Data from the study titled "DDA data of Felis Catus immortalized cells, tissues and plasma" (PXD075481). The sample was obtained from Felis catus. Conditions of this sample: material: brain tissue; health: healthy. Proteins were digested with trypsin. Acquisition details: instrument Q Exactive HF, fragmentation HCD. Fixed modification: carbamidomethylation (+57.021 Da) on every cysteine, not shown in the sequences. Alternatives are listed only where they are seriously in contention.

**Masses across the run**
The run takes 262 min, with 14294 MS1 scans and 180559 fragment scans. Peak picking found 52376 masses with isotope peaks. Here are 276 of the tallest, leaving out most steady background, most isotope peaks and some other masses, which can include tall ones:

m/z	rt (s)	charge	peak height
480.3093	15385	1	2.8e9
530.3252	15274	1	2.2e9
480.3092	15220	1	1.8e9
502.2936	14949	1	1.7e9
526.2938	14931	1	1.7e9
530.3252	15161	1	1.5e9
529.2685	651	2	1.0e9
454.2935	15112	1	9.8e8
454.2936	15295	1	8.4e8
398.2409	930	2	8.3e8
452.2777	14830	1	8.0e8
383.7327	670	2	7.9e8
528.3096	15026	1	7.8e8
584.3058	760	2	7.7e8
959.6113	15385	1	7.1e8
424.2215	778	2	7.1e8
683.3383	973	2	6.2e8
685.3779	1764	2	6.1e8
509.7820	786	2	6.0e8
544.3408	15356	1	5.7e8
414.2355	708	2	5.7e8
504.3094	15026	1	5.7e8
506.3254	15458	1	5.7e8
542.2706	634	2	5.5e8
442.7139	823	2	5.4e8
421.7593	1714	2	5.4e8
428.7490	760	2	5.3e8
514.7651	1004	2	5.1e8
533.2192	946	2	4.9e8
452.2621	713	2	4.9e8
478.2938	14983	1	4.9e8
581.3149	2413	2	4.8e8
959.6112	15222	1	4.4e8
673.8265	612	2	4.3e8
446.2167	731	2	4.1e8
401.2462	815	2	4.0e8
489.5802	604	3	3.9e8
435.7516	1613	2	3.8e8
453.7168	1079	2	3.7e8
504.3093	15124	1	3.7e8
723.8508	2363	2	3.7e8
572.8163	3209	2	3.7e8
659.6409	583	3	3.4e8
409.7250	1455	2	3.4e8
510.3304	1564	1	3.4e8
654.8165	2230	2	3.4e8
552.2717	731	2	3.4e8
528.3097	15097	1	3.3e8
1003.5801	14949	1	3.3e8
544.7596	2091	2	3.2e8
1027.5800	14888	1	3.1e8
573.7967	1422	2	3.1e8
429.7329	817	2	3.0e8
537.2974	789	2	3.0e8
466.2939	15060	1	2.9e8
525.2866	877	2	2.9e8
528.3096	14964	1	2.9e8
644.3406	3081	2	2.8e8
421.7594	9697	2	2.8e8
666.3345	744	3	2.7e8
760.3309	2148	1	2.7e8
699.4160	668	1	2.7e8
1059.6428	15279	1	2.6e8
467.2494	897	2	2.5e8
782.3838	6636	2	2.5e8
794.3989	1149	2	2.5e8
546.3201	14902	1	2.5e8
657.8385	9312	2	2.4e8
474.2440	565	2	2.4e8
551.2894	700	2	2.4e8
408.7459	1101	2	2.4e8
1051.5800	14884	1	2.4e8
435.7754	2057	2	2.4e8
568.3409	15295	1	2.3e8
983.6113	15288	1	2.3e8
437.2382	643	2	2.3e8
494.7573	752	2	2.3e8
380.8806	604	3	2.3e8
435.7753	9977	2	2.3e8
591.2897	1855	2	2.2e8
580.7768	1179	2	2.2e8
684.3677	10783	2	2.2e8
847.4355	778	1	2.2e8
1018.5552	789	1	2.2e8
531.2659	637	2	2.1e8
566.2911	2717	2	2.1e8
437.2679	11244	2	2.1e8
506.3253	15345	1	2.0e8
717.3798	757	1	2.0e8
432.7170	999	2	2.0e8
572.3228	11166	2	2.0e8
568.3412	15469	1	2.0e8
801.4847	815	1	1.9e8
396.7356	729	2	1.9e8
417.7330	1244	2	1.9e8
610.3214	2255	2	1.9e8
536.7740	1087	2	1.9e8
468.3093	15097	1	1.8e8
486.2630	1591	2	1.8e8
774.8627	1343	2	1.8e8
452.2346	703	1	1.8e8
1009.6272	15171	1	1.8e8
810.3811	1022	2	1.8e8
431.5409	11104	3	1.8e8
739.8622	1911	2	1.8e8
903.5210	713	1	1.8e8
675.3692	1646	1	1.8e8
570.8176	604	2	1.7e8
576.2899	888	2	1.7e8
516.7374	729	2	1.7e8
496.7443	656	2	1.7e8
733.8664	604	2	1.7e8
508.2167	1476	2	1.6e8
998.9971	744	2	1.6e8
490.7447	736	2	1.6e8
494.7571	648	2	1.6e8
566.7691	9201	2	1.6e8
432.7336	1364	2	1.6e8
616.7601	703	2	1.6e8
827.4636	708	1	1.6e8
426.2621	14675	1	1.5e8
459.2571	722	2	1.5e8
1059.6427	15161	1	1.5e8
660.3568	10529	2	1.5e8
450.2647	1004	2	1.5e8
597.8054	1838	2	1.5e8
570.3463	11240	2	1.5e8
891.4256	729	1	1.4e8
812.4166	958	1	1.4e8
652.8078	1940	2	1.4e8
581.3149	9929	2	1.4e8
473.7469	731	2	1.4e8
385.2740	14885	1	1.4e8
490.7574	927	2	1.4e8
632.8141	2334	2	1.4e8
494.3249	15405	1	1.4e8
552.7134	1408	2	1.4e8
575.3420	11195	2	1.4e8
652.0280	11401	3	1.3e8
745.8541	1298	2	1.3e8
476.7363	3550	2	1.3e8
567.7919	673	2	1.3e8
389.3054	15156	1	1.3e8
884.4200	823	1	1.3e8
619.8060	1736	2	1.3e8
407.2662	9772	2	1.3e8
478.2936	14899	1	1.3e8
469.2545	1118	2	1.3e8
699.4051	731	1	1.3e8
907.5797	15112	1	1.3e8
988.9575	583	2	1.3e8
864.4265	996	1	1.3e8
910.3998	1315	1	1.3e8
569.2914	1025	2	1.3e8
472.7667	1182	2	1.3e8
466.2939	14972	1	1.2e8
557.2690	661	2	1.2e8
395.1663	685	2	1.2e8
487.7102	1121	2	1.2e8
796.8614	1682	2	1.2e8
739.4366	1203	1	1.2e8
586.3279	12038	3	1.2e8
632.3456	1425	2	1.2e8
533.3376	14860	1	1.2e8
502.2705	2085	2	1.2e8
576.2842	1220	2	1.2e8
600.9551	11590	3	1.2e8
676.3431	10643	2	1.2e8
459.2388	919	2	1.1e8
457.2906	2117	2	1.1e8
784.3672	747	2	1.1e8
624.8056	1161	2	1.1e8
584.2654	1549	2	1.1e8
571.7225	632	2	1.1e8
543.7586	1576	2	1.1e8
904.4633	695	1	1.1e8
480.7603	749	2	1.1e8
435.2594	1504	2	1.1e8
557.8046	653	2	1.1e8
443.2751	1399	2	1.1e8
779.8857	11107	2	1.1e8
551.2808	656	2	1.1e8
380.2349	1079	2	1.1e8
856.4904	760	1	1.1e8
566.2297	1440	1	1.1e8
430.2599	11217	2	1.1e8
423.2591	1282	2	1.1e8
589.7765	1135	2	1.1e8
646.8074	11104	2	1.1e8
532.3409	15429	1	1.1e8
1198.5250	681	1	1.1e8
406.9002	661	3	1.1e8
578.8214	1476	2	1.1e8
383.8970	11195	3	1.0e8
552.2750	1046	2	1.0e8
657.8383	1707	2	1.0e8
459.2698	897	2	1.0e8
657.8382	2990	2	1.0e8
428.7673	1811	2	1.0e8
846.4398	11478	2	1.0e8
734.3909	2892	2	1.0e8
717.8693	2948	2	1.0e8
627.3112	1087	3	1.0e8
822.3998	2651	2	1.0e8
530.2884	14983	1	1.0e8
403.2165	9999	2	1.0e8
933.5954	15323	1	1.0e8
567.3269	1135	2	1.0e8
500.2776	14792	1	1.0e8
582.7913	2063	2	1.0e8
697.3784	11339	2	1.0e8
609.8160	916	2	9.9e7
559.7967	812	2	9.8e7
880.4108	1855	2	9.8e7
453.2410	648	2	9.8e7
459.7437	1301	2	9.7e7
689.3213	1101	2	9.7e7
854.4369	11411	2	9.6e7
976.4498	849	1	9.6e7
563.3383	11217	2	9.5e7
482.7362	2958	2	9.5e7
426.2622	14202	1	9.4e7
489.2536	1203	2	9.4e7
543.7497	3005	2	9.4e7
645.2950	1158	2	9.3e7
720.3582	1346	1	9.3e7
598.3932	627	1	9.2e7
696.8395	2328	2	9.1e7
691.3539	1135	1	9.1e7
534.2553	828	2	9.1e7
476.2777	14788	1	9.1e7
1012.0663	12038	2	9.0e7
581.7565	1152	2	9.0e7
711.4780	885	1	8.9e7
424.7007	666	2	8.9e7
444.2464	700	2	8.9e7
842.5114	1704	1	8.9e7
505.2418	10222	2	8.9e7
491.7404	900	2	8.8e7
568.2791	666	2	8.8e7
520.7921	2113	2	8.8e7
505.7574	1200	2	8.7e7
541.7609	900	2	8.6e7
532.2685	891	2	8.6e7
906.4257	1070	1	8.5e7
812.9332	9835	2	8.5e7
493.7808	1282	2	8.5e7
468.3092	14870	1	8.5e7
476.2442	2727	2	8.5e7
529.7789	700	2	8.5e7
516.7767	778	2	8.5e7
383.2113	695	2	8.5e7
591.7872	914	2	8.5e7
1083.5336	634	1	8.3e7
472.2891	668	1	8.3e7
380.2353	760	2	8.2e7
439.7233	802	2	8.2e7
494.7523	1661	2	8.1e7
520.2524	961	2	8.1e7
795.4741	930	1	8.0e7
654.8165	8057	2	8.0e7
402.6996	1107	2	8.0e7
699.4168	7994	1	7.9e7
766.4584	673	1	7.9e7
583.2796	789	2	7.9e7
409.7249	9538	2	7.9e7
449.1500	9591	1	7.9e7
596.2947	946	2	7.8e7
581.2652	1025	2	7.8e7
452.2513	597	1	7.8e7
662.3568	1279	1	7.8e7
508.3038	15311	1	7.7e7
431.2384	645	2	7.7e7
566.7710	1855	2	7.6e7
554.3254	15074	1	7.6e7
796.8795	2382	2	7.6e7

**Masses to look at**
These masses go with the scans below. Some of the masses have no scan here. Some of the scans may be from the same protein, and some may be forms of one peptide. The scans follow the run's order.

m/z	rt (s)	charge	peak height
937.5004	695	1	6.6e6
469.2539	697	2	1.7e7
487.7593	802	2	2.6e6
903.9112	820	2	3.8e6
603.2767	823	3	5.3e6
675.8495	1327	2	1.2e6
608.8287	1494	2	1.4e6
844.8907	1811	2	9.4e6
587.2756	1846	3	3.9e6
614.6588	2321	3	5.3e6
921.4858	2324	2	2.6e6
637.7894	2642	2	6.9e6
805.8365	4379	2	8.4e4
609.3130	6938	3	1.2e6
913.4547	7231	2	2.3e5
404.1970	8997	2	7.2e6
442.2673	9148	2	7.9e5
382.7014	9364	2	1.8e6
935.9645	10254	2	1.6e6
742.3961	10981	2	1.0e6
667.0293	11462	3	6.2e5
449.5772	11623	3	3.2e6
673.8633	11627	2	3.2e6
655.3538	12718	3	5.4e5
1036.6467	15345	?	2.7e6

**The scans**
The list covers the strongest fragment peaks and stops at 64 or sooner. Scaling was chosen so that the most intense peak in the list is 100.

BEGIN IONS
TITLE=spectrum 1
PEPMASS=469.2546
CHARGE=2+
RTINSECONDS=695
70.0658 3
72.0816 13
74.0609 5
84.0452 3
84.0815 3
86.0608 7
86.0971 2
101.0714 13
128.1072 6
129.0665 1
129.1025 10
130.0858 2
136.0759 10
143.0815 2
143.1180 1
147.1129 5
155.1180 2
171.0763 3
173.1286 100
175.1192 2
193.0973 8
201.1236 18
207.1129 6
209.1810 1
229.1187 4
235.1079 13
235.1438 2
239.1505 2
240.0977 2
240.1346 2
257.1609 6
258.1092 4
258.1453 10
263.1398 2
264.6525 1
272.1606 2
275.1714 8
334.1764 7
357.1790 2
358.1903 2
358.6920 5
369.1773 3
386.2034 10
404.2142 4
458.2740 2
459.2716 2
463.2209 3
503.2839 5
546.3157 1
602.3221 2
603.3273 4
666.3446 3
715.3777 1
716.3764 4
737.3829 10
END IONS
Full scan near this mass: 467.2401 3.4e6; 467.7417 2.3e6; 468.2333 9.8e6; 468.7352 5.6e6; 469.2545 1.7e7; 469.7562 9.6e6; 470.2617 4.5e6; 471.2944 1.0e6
Proposed sequence: TVAYVEQK (99%)
From: Protein disulfide-isomerase (PDIA3, A0ABI8ACP4)
Fragment assignments: 72.0816: immonium V; 74.0609: a1; 84.0452: immonium E-H2O; 84.0815: immonium K-NH3; 101.0714: immonium Q; 129.1025: y1-H2O; 130.0858: y1-NH3; 136.0759: immonium Y; 147.1129: y1; 173.1286: a2; 201.1236: b2; 207.1129: int(AY-CO); 229.1187: int(VE); 235.1079: int(AY); 235.1438: int(YV-CO); 240.0977: int(EQ-H2O); 257.1609: y2-H2O; 258.1092: int(EQ); 258.1453: y2-NH3; 263.1398: int(YV); 272.1606: b3; 275.1714: y2; 334.1764: int(VAY); 357.1790: int(VEQ); 386.2034: y3-H2O; 404.2142: y3; 463.2209: int(AYVE); 503.2839: y4; 666.3446: y5; 737.3829: y6

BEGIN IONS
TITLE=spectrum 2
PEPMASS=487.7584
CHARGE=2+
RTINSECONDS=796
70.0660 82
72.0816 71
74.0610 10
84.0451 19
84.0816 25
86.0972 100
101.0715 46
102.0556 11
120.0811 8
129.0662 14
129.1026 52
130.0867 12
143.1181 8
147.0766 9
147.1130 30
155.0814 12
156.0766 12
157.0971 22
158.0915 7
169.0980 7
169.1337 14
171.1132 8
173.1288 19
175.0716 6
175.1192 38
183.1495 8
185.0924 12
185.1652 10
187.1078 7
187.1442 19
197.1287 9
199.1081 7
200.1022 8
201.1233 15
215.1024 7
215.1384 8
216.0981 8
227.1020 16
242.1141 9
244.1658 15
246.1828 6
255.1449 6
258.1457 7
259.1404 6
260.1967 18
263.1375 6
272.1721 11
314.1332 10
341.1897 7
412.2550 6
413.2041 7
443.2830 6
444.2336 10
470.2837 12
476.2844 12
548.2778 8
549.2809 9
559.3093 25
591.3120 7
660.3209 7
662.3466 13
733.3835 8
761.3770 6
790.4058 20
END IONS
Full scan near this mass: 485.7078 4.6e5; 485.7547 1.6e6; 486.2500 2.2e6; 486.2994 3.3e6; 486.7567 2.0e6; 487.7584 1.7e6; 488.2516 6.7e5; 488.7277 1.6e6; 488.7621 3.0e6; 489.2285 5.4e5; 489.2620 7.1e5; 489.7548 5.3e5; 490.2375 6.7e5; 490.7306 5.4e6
Proposed sequence: SPGAADLTSR (90%)
From: PX domain-containing protein (HS1BP3, A0ABI7X2Y6)
Fragment assignments: 70.0660: immonium P; 74.0610: immonium T; 86.0972: immonium L/I; 157.0971: a2; 158.0915: y1-NH3; 175.1192: y1; 185.0924: b2; 200.1022: int(GAA); 242.1141: b3; 444.2336: y9²⁺; 476.2844: y4; 591.3120: y5; 662.3466: y6; 733.3835: y7; 790.4058: y8

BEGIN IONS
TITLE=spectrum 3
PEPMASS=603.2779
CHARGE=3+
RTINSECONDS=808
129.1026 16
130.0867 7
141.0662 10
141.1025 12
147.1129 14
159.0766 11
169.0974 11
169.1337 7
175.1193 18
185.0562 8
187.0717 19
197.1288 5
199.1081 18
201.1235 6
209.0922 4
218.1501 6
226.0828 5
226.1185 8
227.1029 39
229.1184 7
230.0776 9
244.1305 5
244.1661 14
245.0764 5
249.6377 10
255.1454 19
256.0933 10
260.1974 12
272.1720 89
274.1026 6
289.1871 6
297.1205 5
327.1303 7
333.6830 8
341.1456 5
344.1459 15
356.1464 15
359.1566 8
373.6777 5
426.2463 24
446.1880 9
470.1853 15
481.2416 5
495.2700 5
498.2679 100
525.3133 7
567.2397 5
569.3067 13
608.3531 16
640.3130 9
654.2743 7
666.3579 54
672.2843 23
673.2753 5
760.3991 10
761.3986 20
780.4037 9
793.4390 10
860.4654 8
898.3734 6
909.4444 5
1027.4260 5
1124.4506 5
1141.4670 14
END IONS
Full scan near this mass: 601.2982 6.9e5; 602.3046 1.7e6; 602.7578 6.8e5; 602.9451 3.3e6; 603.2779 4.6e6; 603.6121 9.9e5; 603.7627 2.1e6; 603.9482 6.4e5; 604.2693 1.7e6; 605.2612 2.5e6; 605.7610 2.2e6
Proposed sequence: DKDSPEPEENPAPEPR isolated at M+1 (99%)
From: Ig-like domain-containing protein (HEPACAM, A0ABI7YI51)
Fragment assignments: 141.1025: int(PA-CO); 169.0974: int(PA); 175.1193: y1; 226.1185: b2-H2O; 227.1029: b2-NH3; 244.1305: b2; 249.6377: y4²⁺; 255.1454: y2-NH3; 272.1720: y2; 333.6830: y6²⁺; 341.1456: b3-H2O; 356.1464: int(EPE); 359.1566: b3; 446.1880: b4; 470.1853: int(PEEN); 481.2416: y4-NH3; 498.2679: y4; 567.2397: int(PEENP); 569.3067: y5; 654.2743: b6-H2O; 666.3579: y6; 672.2843: b6; 780.4037: y7; 898.3734: b8; 909.4444: y8; 1027.4260: b9; 1141.4670: b10

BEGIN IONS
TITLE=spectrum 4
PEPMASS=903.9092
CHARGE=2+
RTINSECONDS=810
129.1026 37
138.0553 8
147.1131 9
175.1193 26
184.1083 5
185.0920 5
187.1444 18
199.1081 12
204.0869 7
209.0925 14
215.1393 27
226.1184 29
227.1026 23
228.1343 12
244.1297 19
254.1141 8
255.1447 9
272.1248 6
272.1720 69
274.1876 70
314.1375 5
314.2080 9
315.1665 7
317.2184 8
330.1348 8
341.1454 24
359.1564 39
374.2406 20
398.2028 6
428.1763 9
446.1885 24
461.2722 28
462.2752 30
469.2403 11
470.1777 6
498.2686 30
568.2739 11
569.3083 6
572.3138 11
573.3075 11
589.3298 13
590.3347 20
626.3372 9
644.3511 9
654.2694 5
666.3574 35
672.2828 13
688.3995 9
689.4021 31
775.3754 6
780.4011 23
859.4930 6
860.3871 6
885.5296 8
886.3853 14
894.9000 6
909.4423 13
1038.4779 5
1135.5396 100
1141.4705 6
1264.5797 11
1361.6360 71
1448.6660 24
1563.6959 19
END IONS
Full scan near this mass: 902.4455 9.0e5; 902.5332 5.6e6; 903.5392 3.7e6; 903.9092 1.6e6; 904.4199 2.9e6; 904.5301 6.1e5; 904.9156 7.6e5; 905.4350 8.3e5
Proposed sequence: DKDSPEPEENPAPEPR (99%)
From: Ig-like domain-containing protein (HEPACAM, A0ABI7YI51)
Fragment assignments: 175.1193: y1; 185.0920: int(SP); 226.1184: b2-H2O; 227.1026: b2-NH3; 244.1297: b2; 255.1447: y2-NH3; 272.1720: y2; 314.1375: int(SPE); 341.1454: b3-H2O; 359.1564: b3; 428.1763: b4-H2O; 446.1885: b4; 498.2686: y4; 568.2739: y10²⁺; 569.3083: y5; 654.2694: b6-H2O; 666.3574: y6; 672.2828: b6; 780.4011: y7; 894.9000: precursor-H2O²⁺; 909.4423: y8; 1038.4779: y9; 1135.5396: y10; 1141.4705: b10; 1264.5797: y11; 1361.6360: y12; 1448.6660: y13; 1563.6959: y14

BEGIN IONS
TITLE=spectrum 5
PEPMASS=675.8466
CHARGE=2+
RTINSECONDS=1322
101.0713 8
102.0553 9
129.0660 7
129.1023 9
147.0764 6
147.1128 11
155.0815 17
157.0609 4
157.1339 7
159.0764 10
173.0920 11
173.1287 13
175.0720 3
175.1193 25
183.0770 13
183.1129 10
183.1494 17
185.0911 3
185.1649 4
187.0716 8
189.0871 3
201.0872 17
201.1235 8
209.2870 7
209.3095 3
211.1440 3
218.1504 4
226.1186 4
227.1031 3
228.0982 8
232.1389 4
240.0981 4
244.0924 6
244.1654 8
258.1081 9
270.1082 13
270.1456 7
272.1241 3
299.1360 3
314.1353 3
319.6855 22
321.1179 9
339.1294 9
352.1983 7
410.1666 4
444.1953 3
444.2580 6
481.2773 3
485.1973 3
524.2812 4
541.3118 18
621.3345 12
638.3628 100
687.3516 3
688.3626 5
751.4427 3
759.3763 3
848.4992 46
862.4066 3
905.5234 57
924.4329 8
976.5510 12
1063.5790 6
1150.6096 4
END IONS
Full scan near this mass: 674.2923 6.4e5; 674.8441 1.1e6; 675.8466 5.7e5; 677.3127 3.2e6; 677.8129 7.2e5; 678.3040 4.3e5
Proposed sequence: EASSAGPLPPPTAR (90%)
From: Ig-like domain-containing protein (HEPACAM, A0ABI7YI51)
Fragment assignments: 101.0713: int(AG-CO); 102.0553: a1; 129.0660: int(AG); 147.0764: int(SS-CO); 155.0815: int(GP); 157.0609: int(SS-H2O); 159.0764: int(AS); 173.0920: a2; 175.0720: int(SS); 175.1193: y1; 183.0770: b2-H2O; 183.1494: int(PL-CO); 201.0872: b2; 211.1440: int(PL); 226.1186: int(AGP); 270.1082: b3-H2O; 270.1456: int(PTA); 444.2580: y4; 485.1973: b6-H2O; 524.2812: y5-NH3; 541.3118: y5; 621.3345: y6-NH3; 638.3628: y6; 751.4427: y7; 848.4992: y8; 905.5234: y9; 976.5510: y10; 1063.5790: y11; 1150.6096: y12

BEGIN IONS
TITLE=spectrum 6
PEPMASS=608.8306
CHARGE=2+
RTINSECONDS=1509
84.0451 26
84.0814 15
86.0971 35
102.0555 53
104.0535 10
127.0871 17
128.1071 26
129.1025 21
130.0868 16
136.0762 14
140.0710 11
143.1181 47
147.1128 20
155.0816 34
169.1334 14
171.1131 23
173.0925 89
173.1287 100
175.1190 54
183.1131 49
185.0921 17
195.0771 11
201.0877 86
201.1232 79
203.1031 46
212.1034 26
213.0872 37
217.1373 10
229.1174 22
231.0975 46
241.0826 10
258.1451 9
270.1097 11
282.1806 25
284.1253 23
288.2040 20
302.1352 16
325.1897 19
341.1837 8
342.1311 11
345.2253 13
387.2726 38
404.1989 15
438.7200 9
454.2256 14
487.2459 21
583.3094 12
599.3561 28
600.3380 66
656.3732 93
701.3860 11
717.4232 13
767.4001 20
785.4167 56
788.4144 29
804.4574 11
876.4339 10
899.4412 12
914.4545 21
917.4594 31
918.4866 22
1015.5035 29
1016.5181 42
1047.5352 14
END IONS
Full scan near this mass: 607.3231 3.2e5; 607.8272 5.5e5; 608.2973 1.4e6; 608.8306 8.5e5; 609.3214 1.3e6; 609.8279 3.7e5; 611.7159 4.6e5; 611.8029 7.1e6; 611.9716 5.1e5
Proposed sequence: VTVESTPNLEK (99%)
From: Microtubule associated protein 7 (MAP7, A0ABI7WUP8)
Fragment assignments: 84.0451: immonium E-H2O; 84.0814: immonium K-NH3; 86.0971: immonium L/I; 102.0555: immonium E; 129.1025: y1-H2O; 130.0868: y1-NH3; 147.1128: y1; 173.1287: a2; 183.1131: b2-H2O; 201.1232: b2; 258.1451: y2-H2O; 282.1806: b3-H2O; 325.1897: int(PNL); 583.3094: y5-NH3; 600.3380: y5; 701.3860: y6; 788.4144: y7; 899.4412: y8-H2O; 917.4594: y8; 1016.5181: y9
Looks chimeric with: AETEEGPDVLR (2+), giving 175.1190: y1; 201.0877: b2; 288.2040: y2; 302.1352: b3; 387.2726: y3; 656.3732: y6; 785.4167: y7; 914.4545: y8; 1015.5035: y9

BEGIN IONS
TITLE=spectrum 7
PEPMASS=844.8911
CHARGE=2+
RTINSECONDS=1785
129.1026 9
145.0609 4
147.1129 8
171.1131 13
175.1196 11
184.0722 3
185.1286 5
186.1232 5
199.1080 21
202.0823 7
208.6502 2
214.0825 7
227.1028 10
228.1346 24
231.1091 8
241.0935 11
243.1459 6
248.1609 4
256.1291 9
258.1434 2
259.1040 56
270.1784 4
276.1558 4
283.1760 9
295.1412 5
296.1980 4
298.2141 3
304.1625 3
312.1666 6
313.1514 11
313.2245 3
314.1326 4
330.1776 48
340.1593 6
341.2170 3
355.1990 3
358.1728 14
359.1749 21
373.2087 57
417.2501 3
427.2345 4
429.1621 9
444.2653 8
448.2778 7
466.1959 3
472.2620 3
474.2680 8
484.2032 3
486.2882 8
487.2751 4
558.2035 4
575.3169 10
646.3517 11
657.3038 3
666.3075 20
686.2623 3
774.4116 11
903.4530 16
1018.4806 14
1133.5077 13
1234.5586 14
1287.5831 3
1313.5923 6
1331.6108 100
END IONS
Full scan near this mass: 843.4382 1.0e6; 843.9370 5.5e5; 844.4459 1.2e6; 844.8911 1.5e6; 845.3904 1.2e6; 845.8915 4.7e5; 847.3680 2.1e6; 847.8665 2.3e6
Proposed sequence: SGGGVPTDDEQATGLER (99%)
From: Cytochrome c oxidase subunit 5B, mitochondrial (COX5B, A0ABI7XUB4)
Fragment assignments: 145.0609: b2; 171.1131: int(GL); 175.1196: y1; 184.0722: b3-H2O; 199.1080: int(PT); 202.0823: b3; 231.1091: a4; 241.0935: b4-H2O; 259.1040: b4; 304.1625: y2; 314.1326: int(PTD); 330.1776: a5; 340.1593: b5-H2O; 355.1990: int(GVPT); 358.1728: b5; 417.2501: y3; 429.1621: int(PTDD); 474.2680: y4; 558.2035: int(PTDDE); 575.3169: y5; 646.3517: y6; 657.3038: y12-H2O²⁺; 666.3075: y12²⁺; 686.2623: int(PTDDEQ); 774.4116: y7; 903.4530: y8; 1018.4806: y9; 1133.5077: y10; 1234.5586: y11; 1313.5923: y12-H2O; 1331.6108: y12

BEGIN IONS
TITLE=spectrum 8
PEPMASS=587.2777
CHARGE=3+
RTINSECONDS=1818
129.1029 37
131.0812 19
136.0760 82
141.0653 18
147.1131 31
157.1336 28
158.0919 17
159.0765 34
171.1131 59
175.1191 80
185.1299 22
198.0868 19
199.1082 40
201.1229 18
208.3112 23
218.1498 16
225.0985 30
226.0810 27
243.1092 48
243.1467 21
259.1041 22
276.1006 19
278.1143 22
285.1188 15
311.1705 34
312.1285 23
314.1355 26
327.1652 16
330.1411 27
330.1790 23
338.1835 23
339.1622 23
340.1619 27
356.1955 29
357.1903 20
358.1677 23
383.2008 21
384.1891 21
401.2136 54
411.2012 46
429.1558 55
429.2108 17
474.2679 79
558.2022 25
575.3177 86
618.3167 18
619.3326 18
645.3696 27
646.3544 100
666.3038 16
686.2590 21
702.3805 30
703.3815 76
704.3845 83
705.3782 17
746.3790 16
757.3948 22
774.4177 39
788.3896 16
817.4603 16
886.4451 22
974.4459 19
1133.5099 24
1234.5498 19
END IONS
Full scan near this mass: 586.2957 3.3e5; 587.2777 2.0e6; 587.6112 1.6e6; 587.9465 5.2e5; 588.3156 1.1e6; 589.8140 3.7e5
Compared with scan 7, this peptide measures about 71.04 Da heavier. The peaks in common include scan 7's y1, y4, y5, y6, y7, y10, y11 and y12²⁺. Shifted by that mass: that scan's b4 to 330.1411 (b5 here), b5 to 429.2108 (b6 here).
Proposed sequence: ASGGGVPTDDEQATGLER (99%)
From: Cytochrome c oxidase subunit 5B, mitochondrial (COX5B, A0ABI7XUB4)
Fragment assignments: 131.0812: a2; 141.0653: b2-H2O; 158.0919: y1-NH3; 159.0765: b2; 175.1191: y1; 198.0868: b3-H2O; 259.1041: int(SGGG); 311.1705: int(GGVP); 312.1285: b5-H2O; 314.1355: int(PTD); 330.1411: b5; 401.2136: a6; 411.2012: b6-H2O; 429.2108: b6; 474.2679: y4; 558.2022: int(PTDDE); 575.3177: y5; 646.3544: y6; 666.3038: y12²⁺; 686.2590: int(PTDDEQ); 757.3948: y7-NH3; 774.4177: y7; 1133.5099: y10; 1234.5498: y11

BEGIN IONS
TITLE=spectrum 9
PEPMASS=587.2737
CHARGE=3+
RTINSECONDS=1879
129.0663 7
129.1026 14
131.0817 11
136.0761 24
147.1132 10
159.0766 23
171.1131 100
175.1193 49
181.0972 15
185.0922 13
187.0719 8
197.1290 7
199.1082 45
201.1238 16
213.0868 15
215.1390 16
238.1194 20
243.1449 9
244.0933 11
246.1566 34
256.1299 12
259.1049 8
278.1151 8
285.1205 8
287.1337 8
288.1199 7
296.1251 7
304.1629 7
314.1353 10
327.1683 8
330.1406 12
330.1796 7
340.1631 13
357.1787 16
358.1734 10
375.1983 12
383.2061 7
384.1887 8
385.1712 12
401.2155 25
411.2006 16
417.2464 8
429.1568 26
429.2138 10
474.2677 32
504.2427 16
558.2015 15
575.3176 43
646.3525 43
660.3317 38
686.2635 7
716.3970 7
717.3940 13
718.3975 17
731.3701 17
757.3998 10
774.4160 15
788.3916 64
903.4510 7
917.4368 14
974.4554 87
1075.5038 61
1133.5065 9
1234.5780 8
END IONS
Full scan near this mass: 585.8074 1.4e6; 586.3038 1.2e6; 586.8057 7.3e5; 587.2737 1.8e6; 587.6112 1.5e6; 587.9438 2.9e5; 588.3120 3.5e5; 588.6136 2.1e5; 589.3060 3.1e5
The same precursor as scan 8. The peaks in common include that scan's b5, b6, y1, y4, y5, y6, y7 and y10.
Proposed sequence: ASGGGVPTDDEQATGLER (99%)
From: Cytochrome c oxidase subunit 5B, mitochondrial (COX5B, A0ABI7XUB4)
Fragment assignments: 131.0817: a2; 159.0766: b2; 175.1193: y1; 259.1049: int(SGGG); 287.1337: y2-NH3; 296.1251: int(PTD-H2O); 304.1629: y2; 314.1353: int(PTD); 330.1406: b5; 358.1734: int(QATG); 401.2155: a6; 411.2006: b6-H2O; 417.2464: y3; 429.2138: b6; 474.2677: y4; 558.2015: int(PTDDE); 575.3176: y5; 646.3525: y6; 686.2635: int(PTDDEQ); 774.4160: y7; 903.4510: y8; 1133.5065: y10

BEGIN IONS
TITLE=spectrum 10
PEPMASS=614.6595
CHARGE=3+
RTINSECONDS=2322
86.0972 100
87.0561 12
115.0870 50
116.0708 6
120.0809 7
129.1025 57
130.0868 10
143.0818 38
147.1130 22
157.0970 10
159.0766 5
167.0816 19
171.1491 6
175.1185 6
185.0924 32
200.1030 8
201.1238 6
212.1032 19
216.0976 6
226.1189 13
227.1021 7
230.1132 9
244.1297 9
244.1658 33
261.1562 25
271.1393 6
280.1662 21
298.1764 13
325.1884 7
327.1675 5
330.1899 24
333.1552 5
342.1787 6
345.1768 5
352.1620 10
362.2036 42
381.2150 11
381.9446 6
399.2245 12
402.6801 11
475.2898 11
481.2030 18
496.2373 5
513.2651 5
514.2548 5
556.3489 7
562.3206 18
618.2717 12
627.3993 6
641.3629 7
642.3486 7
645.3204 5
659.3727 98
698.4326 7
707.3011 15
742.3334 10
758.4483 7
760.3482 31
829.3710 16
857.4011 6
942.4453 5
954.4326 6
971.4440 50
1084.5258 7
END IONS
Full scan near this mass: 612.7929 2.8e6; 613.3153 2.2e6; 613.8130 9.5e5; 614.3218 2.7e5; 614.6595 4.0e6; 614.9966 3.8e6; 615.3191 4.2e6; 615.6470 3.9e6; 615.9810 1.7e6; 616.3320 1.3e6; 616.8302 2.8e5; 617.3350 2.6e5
Proposed sequence: AASGTKEDPNLVPSITNK (99%)
From: a variant or close relative of Cytochrome c oxidase subunit 5B, mitochondrial (COX5B, A0ABI7XUB4)
Fragment assignments: 86.0972: immonium L/I; 87.0561: immonium N; 115.0870: a2; 129.1025: y1-H2O; 130.0868: y1-NH3; 143.0818: b2; 147.1130: y1; 157.0970: int(PS-CO); 159.0766: int(AS); 167.0816: int(PS-H2O); 185.0924: int(PS); 201.1238: int(SI); 212.1032: b3-H2O; 216.0976: int(TN); 230.1132: b3; 244.1297: y2-NH3; 261.1562: y2; 280.1662: int(PSI-H2O); 298.1764: int(PSI); 325.1884: int(PNL); 330.1899: y6²⁺; 345.1768: y3-NH3; 362.2036: y3; 399.2245: int(PSIT); 475.2898: y4; 513.2651: int(PSITN); 562.3206: y5; 641.3629: y6-H2O; 642.3486: y6-NH3; 645.3204: b7; 659.3727: y6; 742.3334: b8-H2O; 758.4483: y7; 760.3482: b8; 857.4011: b9; 971.4440: b10; 1084.5258: b11

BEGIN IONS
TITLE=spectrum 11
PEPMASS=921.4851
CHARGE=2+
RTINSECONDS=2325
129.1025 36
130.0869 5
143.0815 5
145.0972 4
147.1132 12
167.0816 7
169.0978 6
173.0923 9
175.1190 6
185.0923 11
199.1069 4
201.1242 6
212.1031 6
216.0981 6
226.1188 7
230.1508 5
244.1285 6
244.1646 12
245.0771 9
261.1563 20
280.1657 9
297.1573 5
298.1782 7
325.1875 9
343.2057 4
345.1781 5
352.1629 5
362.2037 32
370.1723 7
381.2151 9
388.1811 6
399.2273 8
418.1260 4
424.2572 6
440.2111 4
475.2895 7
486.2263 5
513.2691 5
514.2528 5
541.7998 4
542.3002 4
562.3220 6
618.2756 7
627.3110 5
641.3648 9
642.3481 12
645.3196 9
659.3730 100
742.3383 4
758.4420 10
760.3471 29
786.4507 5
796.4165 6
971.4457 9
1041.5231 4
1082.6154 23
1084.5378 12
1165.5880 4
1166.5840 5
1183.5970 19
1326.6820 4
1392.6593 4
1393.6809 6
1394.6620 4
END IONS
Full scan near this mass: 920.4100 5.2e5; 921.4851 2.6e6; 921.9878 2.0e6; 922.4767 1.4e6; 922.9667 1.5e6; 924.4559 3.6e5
The same neutral mass as scan 10, in a different charge state and at about the same time. Recurring here: that scan's b11, y1, y2, y3, y4, y5, y6 and y7.
Proposed sequence: AASGTKEDPNLVPSITNK (99%)
From: a variant or close relative of Cytochrome c oxidase subunit 5B, mitochondrial (COX5B, A0ABI7XUB4)
Fragment assignments: 129.1025: y1-H2O; 130.0869: y1-NH3; 143.0815: b2; 147.1132: y1; 167.0816: int(PS-H2O); 185.0923: int(PS); 201.1242: int(SI); 212.1031: b3-H2O; 216.0981: int(TN); 230.1508: int(TK); 244.1285: y2-NH3; 245.0771: int(ED); 261.1563: y2; 280.1657: int(PSI-H2O); 298.1782: int(PSI); 325.1875: int(PNL); 345.1781: y3-NH3; 362.2037: y3; 370.1723: b5-H2O; 388.1811: b5; 399.2273: int(PSIT); 424.2572: int(PNLV); 440.2111: int(DPNL); 475.2895: y4; 486.2263: b10²⁺; 513.2691: int(PSITN); 562.3220: y5; 627.3110: b7-H2O; 641.3648: y6-H2O; 642.3481: y6-NH3; 645.3196: b7; 659.3730: y6; 742.3383: b8-H2O; 758.4420: y7; 760.3471: b8; 971.4457: b10; 1082.6154: y10; 1084.5378: b11; 1165.5880: b12-H2O; 1166.5840: b12-H2O+i; 1183.5970: b12; 1326.6820: y12

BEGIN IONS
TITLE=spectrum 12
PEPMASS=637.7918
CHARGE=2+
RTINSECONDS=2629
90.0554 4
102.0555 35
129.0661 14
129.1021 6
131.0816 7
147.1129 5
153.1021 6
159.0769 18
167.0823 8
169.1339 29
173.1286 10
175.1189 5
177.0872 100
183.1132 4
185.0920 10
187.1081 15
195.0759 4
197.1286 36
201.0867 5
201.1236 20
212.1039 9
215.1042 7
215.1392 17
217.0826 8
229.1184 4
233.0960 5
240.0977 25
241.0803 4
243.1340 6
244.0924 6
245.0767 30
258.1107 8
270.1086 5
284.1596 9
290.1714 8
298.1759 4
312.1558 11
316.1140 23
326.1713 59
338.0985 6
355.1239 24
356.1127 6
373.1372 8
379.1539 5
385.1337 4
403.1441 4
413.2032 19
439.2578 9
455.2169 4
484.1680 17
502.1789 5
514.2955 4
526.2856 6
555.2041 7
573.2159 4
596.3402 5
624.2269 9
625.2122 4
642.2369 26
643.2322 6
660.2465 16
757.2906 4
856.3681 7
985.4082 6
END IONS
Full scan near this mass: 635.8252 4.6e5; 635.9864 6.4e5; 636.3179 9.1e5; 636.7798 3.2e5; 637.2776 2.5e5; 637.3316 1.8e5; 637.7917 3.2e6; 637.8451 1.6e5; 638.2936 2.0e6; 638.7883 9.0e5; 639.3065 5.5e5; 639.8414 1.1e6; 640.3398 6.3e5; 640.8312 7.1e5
Proposed sequence: EQDEASPVEISA (99%)
From: Ig-like domain-containing protein (HEPACAM, A0ABI7YI51)
Fragment assignments: 90.0554: y1; 102.0555: a1; 159.0769: y2-H2O; 167.0823: int(SP-H2O); 169.1339: int(PV-CO); 173.1286: int(IS-CO); 177.0872: y2; 183.1132: int(IS-H2O); 185.0920: int(SP); 197.1286: int(PV); 201.0867: int(EA); 201.1236: int(IS); 215.1392: int(EI-CO); 217.0826: int(DE-CO); 229.1184: int(VE); 240.0977: b2-H2O; 241.0803: b2-NH3; 243.1340: int(EI); 244.0924: int(QD); 245.0767: int(DE); 258.1107: b2; 284.1596: int(SPV); 290.1714: y3; 316.1140: int(DEA); 326.1713: int(PVE); 355.1239: b3-H2O; 356.1127: b3-NH3; 373.1372: b3; 403.1441: int(DEAS); 413.2032: int(SPVE); 439.2578: int(PVEI); 484.1680: b4-H2O; 502.1789: b4; 526.2856: int(PVEIS); 555.2041: b5-H2O; 573.2159: b5; 642.2369: b6-H2O; 643.2322: b6-NH3; 660.2465: b6; 757.2906: b7; 856.3681: b8; 985.4082: b9

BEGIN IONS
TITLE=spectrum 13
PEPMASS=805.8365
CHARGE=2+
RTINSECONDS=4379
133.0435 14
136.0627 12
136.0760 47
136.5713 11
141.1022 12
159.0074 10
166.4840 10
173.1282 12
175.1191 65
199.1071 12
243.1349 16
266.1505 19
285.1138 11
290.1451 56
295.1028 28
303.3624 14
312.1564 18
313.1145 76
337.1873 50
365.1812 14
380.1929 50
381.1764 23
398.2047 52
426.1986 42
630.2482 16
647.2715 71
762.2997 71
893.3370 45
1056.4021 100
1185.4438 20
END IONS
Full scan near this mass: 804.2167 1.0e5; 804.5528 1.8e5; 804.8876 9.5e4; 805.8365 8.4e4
Proposed sequence: (-17.03)-QNSLEYMDQNDDR (90%)
From: Ig-like domain-containing protein (HEPACAM, A0ABI7YI51)
Fragment assignments: 136.0760: immonium Y; 175.1191: y1; 243.1349: int(LE); 290.1451: y2; 295.1028: b3-H2O; 313.1145: b3; 398.2047: a4; 426.1986: b4; 630.2482: y5-NH3; 647.2715: y5; 762.2997: y6; 893.3370: y7; 1056.4021: y8; 1185.4438: y9

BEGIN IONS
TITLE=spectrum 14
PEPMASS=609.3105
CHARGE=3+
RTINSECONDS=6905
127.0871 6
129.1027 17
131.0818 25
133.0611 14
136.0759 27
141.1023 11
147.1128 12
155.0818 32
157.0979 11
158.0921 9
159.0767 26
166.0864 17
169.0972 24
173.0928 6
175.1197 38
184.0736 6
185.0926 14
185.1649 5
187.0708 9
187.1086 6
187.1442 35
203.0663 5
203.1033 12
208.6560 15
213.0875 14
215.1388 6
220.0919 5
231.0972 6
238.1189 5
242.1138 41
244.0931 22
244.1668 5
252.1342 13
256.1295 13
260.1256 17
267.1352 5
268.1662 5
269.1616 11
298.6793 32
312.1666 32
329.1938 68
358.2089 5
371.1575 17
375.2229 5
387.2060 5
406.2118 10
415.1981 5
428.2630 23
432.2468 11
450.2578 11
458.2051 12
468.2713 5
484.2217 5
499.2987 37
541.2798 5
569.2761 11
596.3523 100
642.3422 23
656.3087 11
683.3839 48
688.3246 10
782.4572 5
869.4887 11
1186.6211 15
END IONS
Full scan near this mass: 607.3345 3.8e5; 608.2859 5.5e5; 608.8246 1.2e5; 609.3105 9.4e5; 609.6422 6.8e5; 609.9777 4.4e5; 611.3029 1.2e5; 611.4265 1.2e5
Proposed sequence: SATEPGPPGYSVSPAVPGR (99%)
From: Ig-like domain-containing protein (HEPACAM, A0ABI7YI51)
Fragment assignments: 127.0871: int(PG-CO); 131.0818: a2; 136.0759: immonium Y; 141.1023: int(PA-CO); 155.0818: int(PG); 157.0979: int(SP-CO); 158.0921: y1-NH3; 159.0767: b2; 169.0972: int(PA); 173.0928: int(AT); 175.1197: y1; 185.0926: int(SP); 187.1086: int(SV); 203.1033: int(TE-CO); 213.0875: int(TE-H2O); 231.0972: int(TE); 238.1189: int(SPA-H2O); 242.1138: b3-H2O; 252.1342: int(PGP); 256.1295: int(SPA); 260.1256: b3; 268.1662: int(PAV); 298.6793: y6²⁺; 312.1666: y3-NH3; 329.1938: y3; 371.1575: b4-H2O; 406.2118: int(PGPPG); 415.1981: int(PPGY); 428.2630: y4; 499.2987: y5; 569.2761: int(PGPPGY); 596.3523: y6; 642.3422: y13²⁺; 683.3839: y7; 782.4572: y8; 869.4887: y9; 1186.6211: y12

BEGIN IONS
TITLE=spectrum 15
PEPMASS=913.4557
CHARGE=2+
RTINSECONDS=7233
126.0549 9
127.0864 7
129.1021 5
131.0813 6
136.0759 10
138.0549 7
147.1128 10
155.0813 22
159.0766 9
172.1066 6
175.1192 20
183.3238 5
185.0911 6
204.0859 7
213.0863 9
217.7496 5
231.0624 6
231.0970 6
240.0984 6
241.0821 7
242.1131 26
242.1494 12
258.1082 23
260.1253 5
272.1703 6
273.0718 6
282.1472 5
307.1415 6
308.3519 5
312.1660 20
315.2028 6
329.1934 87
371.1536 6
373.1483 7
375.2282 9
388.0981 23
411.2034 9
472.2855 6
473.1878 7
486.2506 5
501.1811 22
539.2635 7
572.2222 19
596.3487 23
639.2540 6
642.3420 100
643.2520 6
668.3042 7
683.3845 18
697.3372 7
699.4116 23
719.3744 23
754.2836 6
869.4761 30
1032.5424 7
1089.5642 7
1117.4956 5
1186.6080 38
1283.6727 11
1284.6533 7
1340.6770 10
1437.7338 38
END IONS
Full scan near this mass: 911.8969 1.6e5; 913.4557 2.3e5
Same neutral mass as scan 14, at another charge, but 5 min later. Recurring here: that scan's b3, y1, y3, y6, y7, y9, y12 and y13²⁺.
Proposed sequence: SATEPGPPGYSVSPAVPGR (99%)
From: Ig-like domain-containing protein (HEPACAM, A0ABI7YI51)
Fragment assignments: 127.0864: int(PG-CO); 131.0813: a2; 136.0759: immonium Y; 155.0813: int(PG); 159.0766: b2; 175.1192: y1; 185.0911: int(SP); 213.0863: int(TE-H2O); 231.0970: int(TE); 242.1131: b3-H2O; 260.1253: b3; 312.1660: y3-NH3; 329.1934: y3; 371.1536: b4-H2O; 596.3487: y6; 642.3420: y13²⁺; 683.3845: y7; 719.3744: y15²⁺; 869.4761: y9; 1032.5424: y10; 1089.5642: y11; 1186.6080: y12; 1283.6727: y13; 1340.6770: y14; 1437.7338: y15

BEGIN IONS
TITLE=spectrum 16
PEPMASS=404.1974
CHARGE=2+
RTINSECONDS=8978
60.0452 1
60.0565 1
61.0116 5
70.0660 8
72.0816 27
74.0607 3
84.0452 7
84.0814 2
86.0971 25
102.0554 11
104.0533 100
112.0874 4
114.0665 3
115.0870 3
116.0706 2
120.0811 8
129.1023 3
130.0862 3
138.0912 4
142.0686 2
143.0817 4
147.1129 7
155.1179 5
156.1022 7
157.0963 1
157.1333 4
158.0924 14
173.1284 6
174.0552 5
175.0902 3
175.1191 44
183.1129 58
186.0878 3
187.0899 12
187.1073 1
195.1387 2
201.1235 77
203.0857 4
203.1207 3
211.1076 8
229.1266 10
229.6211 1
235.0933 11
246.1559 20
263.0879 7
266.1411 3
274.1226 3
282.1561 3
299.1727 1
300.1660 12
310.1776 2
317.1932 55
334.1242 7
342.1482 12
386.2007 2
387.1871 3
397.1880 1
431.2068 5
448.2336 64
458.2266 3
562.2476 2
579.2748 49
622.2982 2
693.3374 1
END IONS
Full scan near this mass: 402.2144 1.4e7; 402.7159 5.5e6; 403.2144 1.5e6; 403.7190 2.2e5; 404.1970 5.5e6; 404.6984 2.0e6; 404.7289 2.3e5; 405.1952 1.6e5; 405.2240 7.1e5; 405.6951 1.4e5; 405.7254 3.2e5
Proposed sequence: EVMMAAR (99%)
From: Cytochrome c oxidase subunit 5B, mitochondrial (COX5B, A0ABI7XUB4)
Fragment assignments: 72.0816: immonium V; 84.0452: immonium E-H2O; 102.0554: a1; 104.0533: immonium M; 112.0874: immonium R-NH3; 115.0870: int(AA-CO); 143.0817: int(AA); 158.0924: y1-NH3; 175.0902: int(MA-CO); 175.1191: y1; 201.1235: a2; 203.0857: int(MA); 211.1076: b2-H2O; 229.1266: y2-NH3; 235.0933: int(MM-CO); 246.1559: y2; 263.0879: int(MM); 274.1226: int(MAA); 300.1660: y3-NH3; 317.1932: y3; 334.1242: int(MMA); 342.1482: b3-H2O; 431.2068: y4-NH3; 448.2336: y4; 579.2748: y5

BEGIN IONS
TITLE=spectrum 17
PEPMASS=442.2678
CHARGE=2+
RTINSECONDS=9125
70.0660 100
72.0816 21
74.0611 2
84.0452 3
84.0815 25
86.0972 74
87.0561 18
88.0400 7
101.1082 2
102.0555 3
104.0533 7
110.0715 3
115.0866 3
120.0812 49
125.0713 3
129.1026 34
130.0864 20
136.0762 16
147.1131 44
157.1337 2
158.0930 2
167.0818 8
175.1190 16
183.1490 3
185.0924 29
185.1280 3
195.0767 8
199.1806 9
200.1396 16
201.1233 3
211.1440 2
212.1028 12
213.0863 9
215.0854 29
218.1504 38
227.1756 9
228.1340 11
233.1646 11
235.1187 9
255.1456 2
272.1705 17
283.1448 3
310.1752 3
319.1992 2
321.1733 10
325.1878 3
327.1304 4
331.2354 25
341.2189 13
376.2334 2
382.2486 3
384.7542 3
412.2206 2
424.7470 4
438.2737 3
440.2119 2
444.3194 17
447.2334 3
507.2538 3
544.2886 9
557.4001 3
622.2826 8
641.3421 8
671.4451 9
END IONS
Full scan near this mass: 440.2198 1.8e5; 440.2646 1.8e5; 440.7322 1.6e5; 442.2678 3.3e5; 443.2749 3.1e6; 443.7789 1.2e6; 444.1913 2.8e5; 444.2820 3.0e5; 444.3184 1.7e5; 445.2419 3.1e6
Proposed sequence: DPNIIIAK (99%)
From: Protein disulfide-isomerase (PDIA3, A0ABI8ACP4)
Fragment assignments: 70.0660: immonium P; 84.0815: immonium K-NH3; 86.0972: immonium L/I; 87.0561: immonium N; 88.0400: a1; 101.1082: immonium K; 129.1026: y1-H2O; 130.0864: y1-NH3; 147.1131: y1; 157.1337: int(IA-CO); 185.0924: a2; 185.1280: int(IA); 195.0767: b2-H2O; 199.1806: int(II-CO); 200.1396: y2-H2O; 201.1233: y2-NH3; 212.1028: int(PN); 213.0863: b2; 218.1504: y2; 227.1756: int(II); 228.1340: int(NI); 325.1878: int(PNI); 327.1304: b3; 331.2354: y3; 341.2189: int(NII); 384.7542: y7²⁺; 412.2206: a4; 438.2737: int(PNII); 440.2119: b4; 444.3194: y4; 557.4001: y5; 671.4451: y6

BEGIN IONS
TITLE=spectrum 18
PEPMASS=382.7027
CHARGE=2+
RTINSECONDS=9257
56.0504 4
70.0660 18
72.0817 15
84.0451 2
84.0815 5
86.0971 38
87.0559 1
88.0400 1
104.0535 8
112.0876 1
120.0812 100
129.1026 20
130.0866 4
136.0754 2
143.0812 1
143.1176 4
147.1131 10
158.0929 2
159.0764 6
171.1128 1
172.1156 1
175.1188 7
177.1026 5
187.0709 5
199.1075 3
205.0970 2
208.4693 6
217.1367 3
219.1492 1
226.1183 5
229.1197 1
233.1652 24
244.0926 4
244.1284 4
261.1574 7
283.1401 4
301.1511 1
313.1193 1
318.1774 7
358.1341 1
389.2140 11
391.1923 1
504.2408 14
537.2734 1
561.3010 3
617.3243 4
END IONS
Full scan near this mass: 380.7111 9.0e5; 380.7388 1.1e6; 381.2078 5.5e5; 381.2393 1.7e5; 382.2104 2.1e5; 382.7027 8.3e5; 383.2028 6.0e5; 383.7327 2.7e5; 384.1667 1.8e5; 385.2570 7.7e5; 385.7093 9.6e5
Proposed sequence: FLDAGNK (99%)
From: Protein disulfide-isomerase (PDIA3, A0ABI8ACP4)
Fragment assignments: 84.0815: immonium K-NH3; 86.0971: immonium L/I; 87.0559: immonium N; 88.0400: immonium D; 120.0812: immonium F; 129.1026: y1-H2O; 130.0866: y1-NH3; 147.1131: y1; 159.0764: int(DA-CO); 187.0709: int(DA); 229.1197: int(LD); 233.1652: a2; 244.0926: int(DAG); 244.1284: y2-NH3; 261.1574: b2; 301.1511: y3-NH3; 318.1774: y3; 358.1341: int(DAGN); 389.2140: y4; 504.2408: b5; 617.3243: y6

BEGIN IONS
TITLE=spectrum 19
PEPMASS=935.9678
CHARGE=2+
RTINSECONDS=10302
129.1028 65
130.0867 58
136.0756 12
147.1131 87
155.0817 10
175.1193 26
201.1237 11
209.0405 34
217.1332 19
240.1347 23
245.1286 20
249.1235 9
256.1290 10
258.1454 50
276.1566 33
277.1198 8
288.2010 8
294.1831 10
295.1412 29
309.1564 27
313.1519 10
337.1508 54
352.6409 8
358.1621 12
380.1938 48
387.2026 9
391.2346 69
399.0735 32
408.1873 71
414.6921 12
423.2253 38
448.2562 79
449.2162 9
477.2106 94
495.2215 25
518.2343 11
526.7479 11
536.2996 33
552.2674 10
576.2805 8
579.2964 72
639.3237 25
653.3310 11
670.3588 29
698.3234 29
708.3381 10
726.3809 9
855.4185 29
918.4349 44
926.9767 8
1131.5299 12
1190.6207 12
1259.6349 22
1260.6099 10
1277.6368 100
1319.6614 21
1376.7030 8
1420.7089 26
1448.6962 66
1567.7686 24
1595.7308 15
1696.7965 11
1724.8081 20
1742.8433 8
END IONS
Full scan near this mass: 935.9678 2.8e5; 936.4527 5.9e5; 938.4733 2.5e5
Proposed sequence: (-17.03)-QAGPASVPLRTEEEFEK (99%)
From: Protein disulfide-isomerase (PDIA3, A0ABI8ACP4)
Fragment assignments: 129.1028: y1-H2O; 130.0867: y1-NH3; 147.1131: y1; 155.0817: a2; 249.1235: int(EF-CO); 256.1290: int(PAS); 258.1454: y2-H2O; 276.1566: y2; 277.1198: int(EF); 309.1564: a4; 313.1519: int(GPAS); 337.1508: b4; 380.1938: a5; 387.2026: int(RTE); 408.1873: b5; 423.2253: y3; 477.2106: b6-H2O; 495.2215: b6; 552.2674: y4; 576.2805: b7-H2O; 639.3237: y10²⁺; 726.3809: int(PLRTEE); 1190.6207: b12; 1259.6349: y10-H2O; 1260.6099: y10-NH3; 1277.6368: y10; 1319.6614: b13; 1376.7030: y11; 1420.7089: a14; 1448.6962: b14; 1724.8081: b16; 1742.8433: y16-NH3

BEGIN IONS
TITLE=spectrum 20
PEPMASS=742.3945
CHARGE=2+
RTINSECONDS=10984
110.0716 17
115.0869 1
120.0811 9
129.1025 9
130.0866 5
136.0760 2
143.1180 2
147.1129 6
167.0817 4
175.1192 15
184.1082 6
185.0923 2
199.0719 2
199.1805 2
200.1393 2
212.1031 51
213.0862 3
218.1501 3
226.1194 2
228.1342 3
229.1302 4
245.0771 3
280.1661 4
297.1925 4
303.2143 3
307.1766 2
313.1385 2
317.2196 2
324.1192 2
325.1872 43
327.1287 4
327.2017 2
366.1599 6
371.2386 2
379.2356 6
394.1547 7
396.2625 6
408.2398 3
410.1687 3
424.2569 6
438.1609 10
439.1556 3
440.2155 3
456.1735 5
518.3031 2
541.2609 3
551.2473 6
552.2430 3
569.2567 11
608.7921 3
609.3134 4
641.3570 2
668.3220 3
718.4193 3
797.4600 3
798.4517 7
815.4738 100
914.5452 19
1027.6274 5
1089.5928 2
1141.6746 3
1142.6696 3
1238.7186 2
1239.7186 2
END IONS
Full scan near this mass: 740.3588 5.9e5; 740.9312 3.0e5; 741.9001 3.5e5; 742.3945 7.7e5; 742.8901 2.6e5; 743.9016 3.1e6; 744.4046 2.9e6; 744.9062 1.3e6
Proposed sequence: EDPNLVPSITDKR (99%)
From: Cytochrome c oxidase subunit 5B, mitochondrial (COX5B, A0ABI7XUB4)
Fragment assignments: 175.1192: y1; 245.0771: b2; 303.2143: y2; 324.1192: b3-H2O; 438.1609: b4-H2O; 456.1735: b4; 541.2609: a5; 551.2473: b5-H2O; 569.2567: b5; 668.3220: b6; 798.4517: y7-H2O

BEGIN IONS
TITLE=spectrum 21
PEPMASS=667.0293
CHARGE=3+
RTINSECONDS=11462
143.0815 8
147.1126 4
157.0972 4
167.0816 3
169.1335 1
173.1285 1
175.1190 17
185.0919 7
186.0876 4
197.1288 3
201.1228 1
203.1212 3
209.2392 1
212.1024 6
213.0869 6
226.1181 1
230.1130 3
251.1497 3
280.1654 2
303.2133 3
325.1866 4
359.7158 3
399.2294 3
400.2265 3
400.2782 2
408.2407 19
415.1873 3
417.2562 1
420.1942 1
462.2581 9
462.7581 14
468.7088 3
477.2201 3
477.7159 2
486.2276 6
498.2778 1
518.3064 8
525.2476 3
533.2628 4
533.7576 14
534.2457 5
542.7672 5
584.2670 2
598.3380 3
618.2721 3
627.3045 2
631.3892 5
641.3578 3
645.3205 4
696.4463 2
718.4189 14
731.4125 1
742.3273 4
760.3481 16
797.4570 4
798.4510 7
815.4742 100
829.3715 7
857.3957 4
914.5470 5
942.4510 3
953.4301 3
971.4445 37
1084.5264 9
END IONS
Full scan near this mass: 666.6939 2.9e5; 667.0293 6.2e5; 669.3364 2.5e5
Proposed sequence: AASGTKEDPNLVPSITNKR isolated at M+1 (90%)
Fragment assignments: 143.0815: b2; 157.0972: int(PS-CO); 167.0816: int(PS-H2O); 169.1335: int(VP-CO); 173.1285: int(SI-CO); 175.1190: y1; 185.0919: int(PS); 197.1288: int(VP); 201.1228: int(SI); 212.1024: b3-H2O; 213.0869: int(DP); 230.1130: b3; 303.2133: y2; 325.1866: int(PNL); 359.7158: y6²⁺; 400.2265: y3-NH3; 408.2407: y7²⁺; 417.2562: y3; 420.1942: b9-H2O²⁺; 477.2201: b10-H2O²⁺; 477.7159: b10-NH3²⁺; 486.2276: b10²⁺; 518.3064: y4; 533.7576: b11-H2O²⁺; 542.7672: b11²⁺; 627.3045: b7-H2O; 631.3892: y5; 641.3578: int(PSITNK); 645.3205: b7; 718.4189: y6; 760.3481: b8; 797.4570: y7-H2O; 798.4510: y7-NH3; 815.4742: y7; 857.3957: b9; 914.5470: y8; 953.4301: b10-H2O; 971.4445: b10; 1084.5264: b11

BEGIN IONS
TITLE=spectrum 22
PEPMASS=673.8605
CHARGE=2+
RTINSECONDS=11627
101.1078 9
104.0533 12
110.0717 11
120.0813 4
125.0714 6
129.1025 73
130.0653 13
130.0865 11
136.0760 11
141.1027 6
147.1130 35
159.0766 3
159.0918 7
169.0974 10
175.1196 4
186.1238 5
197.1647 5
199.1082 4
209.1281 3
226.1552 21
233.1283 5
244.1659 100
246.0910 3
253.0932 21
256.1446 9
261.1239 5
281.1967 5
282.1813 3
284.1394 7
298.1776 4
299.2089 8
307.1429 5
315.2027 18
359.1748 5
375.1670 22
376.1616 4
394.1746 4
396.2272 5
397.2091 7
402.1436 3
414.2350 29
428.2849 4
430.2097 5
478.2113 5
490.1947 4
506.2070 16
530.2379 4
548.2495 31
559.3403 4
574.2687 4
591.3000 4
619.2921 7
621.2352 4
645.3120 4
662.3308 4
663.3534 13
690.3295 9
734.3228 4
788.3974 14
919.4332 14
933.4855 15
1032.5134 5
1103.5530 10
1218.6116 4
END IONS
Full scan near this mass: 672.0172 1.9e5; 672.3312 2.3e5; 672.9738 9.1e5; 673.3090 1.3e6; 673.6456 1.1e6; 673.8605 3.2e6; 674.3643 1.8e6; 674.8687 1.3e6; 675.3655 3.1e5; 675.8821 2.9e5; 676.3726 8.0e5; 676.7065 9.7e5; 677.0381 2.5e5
Proposed sequence: KGLDPYNMLAPK (99%)
From: Cytochrome c oxidase subunit 5B, mitochondrial (COX5B, A0ABI7XUB4)
Fragment assignments: 101.1078: a1; 104.0533: immonium M; 129.1025: y1-H2O; 130.0865: y1-NH3; 136.0760: immonium Y; 147.1130: y1; 169.0974: b2-NH3; 186.1238: b2; 226.1552: y2-H2O; 233.1283: int(PY-CO); 244.1659: y2; 246.0910: int(NM); 261.1239: int(PY); 281.1967: b3-H2O; 282.1813: b3-NH3; 298.1776: y3-NH3; 299.2089: b3; 315.2027: y3; 359.1748: int(NML); 375.1670: int(PYN); 396.2272: b4-H2O; 397.2091: b4-NH3; 414.2350: b4; 428.2849: y4; 430.2097: int(NMLA); 490.1947: int(DPYN); 506.2070: int(PYNM); 619.2921: int(PYNML); 690.3295: int(PYNMLA); 788.3974: b7; 919.4332: b8; 933.4855: y8; 1032.5134: b9; 1103.5530: b10; 1218.6116: y11

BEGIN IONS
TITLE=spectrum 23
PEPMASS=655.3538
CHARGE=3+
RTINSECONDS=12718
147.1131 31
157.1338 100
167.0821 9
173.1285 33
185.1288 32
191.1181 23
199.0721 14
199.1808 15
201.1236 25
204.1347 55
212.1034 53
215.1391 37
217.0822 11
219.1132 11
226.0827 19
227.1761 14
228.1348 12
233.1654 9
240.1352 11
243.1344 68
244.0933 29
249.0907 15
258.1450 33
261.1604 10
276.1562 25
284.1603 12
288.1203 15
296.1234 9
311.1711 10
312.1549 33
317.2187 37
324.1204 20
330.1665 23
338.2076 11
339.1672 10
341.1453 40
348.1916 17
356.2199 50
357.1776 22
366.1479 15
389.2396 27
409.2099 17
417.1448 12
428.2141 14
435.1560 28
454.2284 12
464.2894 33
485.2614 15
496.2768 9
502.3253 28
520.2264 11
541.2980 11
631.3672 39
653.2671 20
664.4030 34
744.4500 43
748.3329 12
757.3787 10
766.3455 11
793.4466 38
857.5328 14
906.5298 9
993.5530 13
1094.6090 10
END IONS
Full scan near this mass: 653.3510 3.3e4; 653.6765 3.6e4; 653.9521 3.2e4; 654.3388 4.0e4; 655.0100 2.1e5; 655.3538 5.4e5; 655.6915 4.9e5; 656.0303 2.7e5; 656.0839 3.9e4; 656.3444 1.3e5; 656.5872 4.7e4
Proposed sequence: AIENIDTLTSLESLFLGK (99%)
From: Protein phosphatase 1 regulatory subunit 7 (PPP1R7, A0ABI7XGP7)
Fragment assignments: 147.1131: y1; 157.1338: a2; 185.1288: b2; 204.1347: y2; 312.1549: int(IDT-H2O); 317.2187: y3; 330.1665: int(IDT); 339.1672: int(IEN-H2O); 348.1916: int(SLF); 357.1776: int(IEN); 428.2141: b4; 464.2894: y4; 541.2980: b5; 664.4030: y6; 757.3787: b7; 793.4466: y7; 906.5298: y8; 1094.6090: y10

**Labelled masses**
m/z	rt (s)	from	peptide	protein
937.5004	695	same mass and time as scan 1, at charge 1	TVAYVEQK	PDIA3
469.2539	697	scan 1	TVAYVEQK	PDIA3
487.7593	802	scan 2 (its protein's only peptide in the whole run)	SPGAADLTSR	HS1BP3 (rests on one peptide)
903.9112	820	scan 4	DKDSPEPEENPAPEPR	HEPACAM
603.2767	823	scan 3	DKDSPEPEENPAPEPR isolated at M+1	HEPACAM
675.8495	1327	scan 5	EASSAGPLPPPTAR	HEPACAM
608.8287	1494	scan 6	VTVESTPNLEK	MAP7
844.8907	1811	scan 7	SGGGVPTDDEQATGLER	COX5B
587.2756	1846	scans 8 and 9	ASGGGVPTDDEQATGLER	COX5B
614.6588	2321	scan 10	AASGTKEDPNLVPSITNK	a variant or close relative of COX5B
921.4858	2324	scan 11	AASGTKEDPNLVPSITNK	a variant or close relative of COX5B
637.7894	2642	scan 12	EQDEASPVEISA	HEPACAM
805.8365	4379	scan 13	(-17.03)-QNSLEYMDQNDDR	HEPACAM
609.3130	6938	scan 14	SATEPGPPGYSVSPAVPGR	HEPACAM
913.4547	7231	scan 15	SATEPGPPGYSVSPAVPGR	HEPACAM
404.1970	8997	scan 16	EVMMAAR	COX5B
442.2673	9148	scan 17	DPNIIIAK	PDIA3
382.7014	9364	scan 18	FLDAGNK	PDIA3
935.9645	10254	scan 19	(-17.03)-QAGPASVPLRTEEEFEK	PDIA3
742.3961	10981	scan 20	EDPNLVPSITDKR	COX5B
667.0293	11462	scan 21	AASGTKEDPNLVPSITNKR isolated at M+1	-
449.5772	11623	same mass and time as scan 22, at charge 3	KGLDPYNMLAPK	COX5B
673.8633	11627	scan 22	KGLDPYNMLAPK	COX5B
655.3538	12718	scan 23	AIENIDTLTSLESLFLGK	PPP1R7
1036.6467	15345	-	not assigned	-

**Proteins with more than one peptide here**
- Scans 1, 17, 18 and 19: 4 peptides of Protein disulfide-isomerase (PDIA3, A0ABI8ACP4). These scans cover residues 131-147, 219-226, 290-296 and 426-433 of its 505 residues.
- Scans 3, 4, 5, 12, 13, 14 and 15: 5 peptides of Ig-like domain-containing protein (HEPACAM, A0ABI7YI51). These scans cover residues 383-395, 428-441, 474-508 and 564-575 of its 575 residues.
- Scans 7, 8, 9, 10, 11, 16, 20 and 22: 6 peptides of Cytochrome c oxidase subunit 5B, mitochondrial (COX5B, A0ABI7XUB4) or of its close relatives.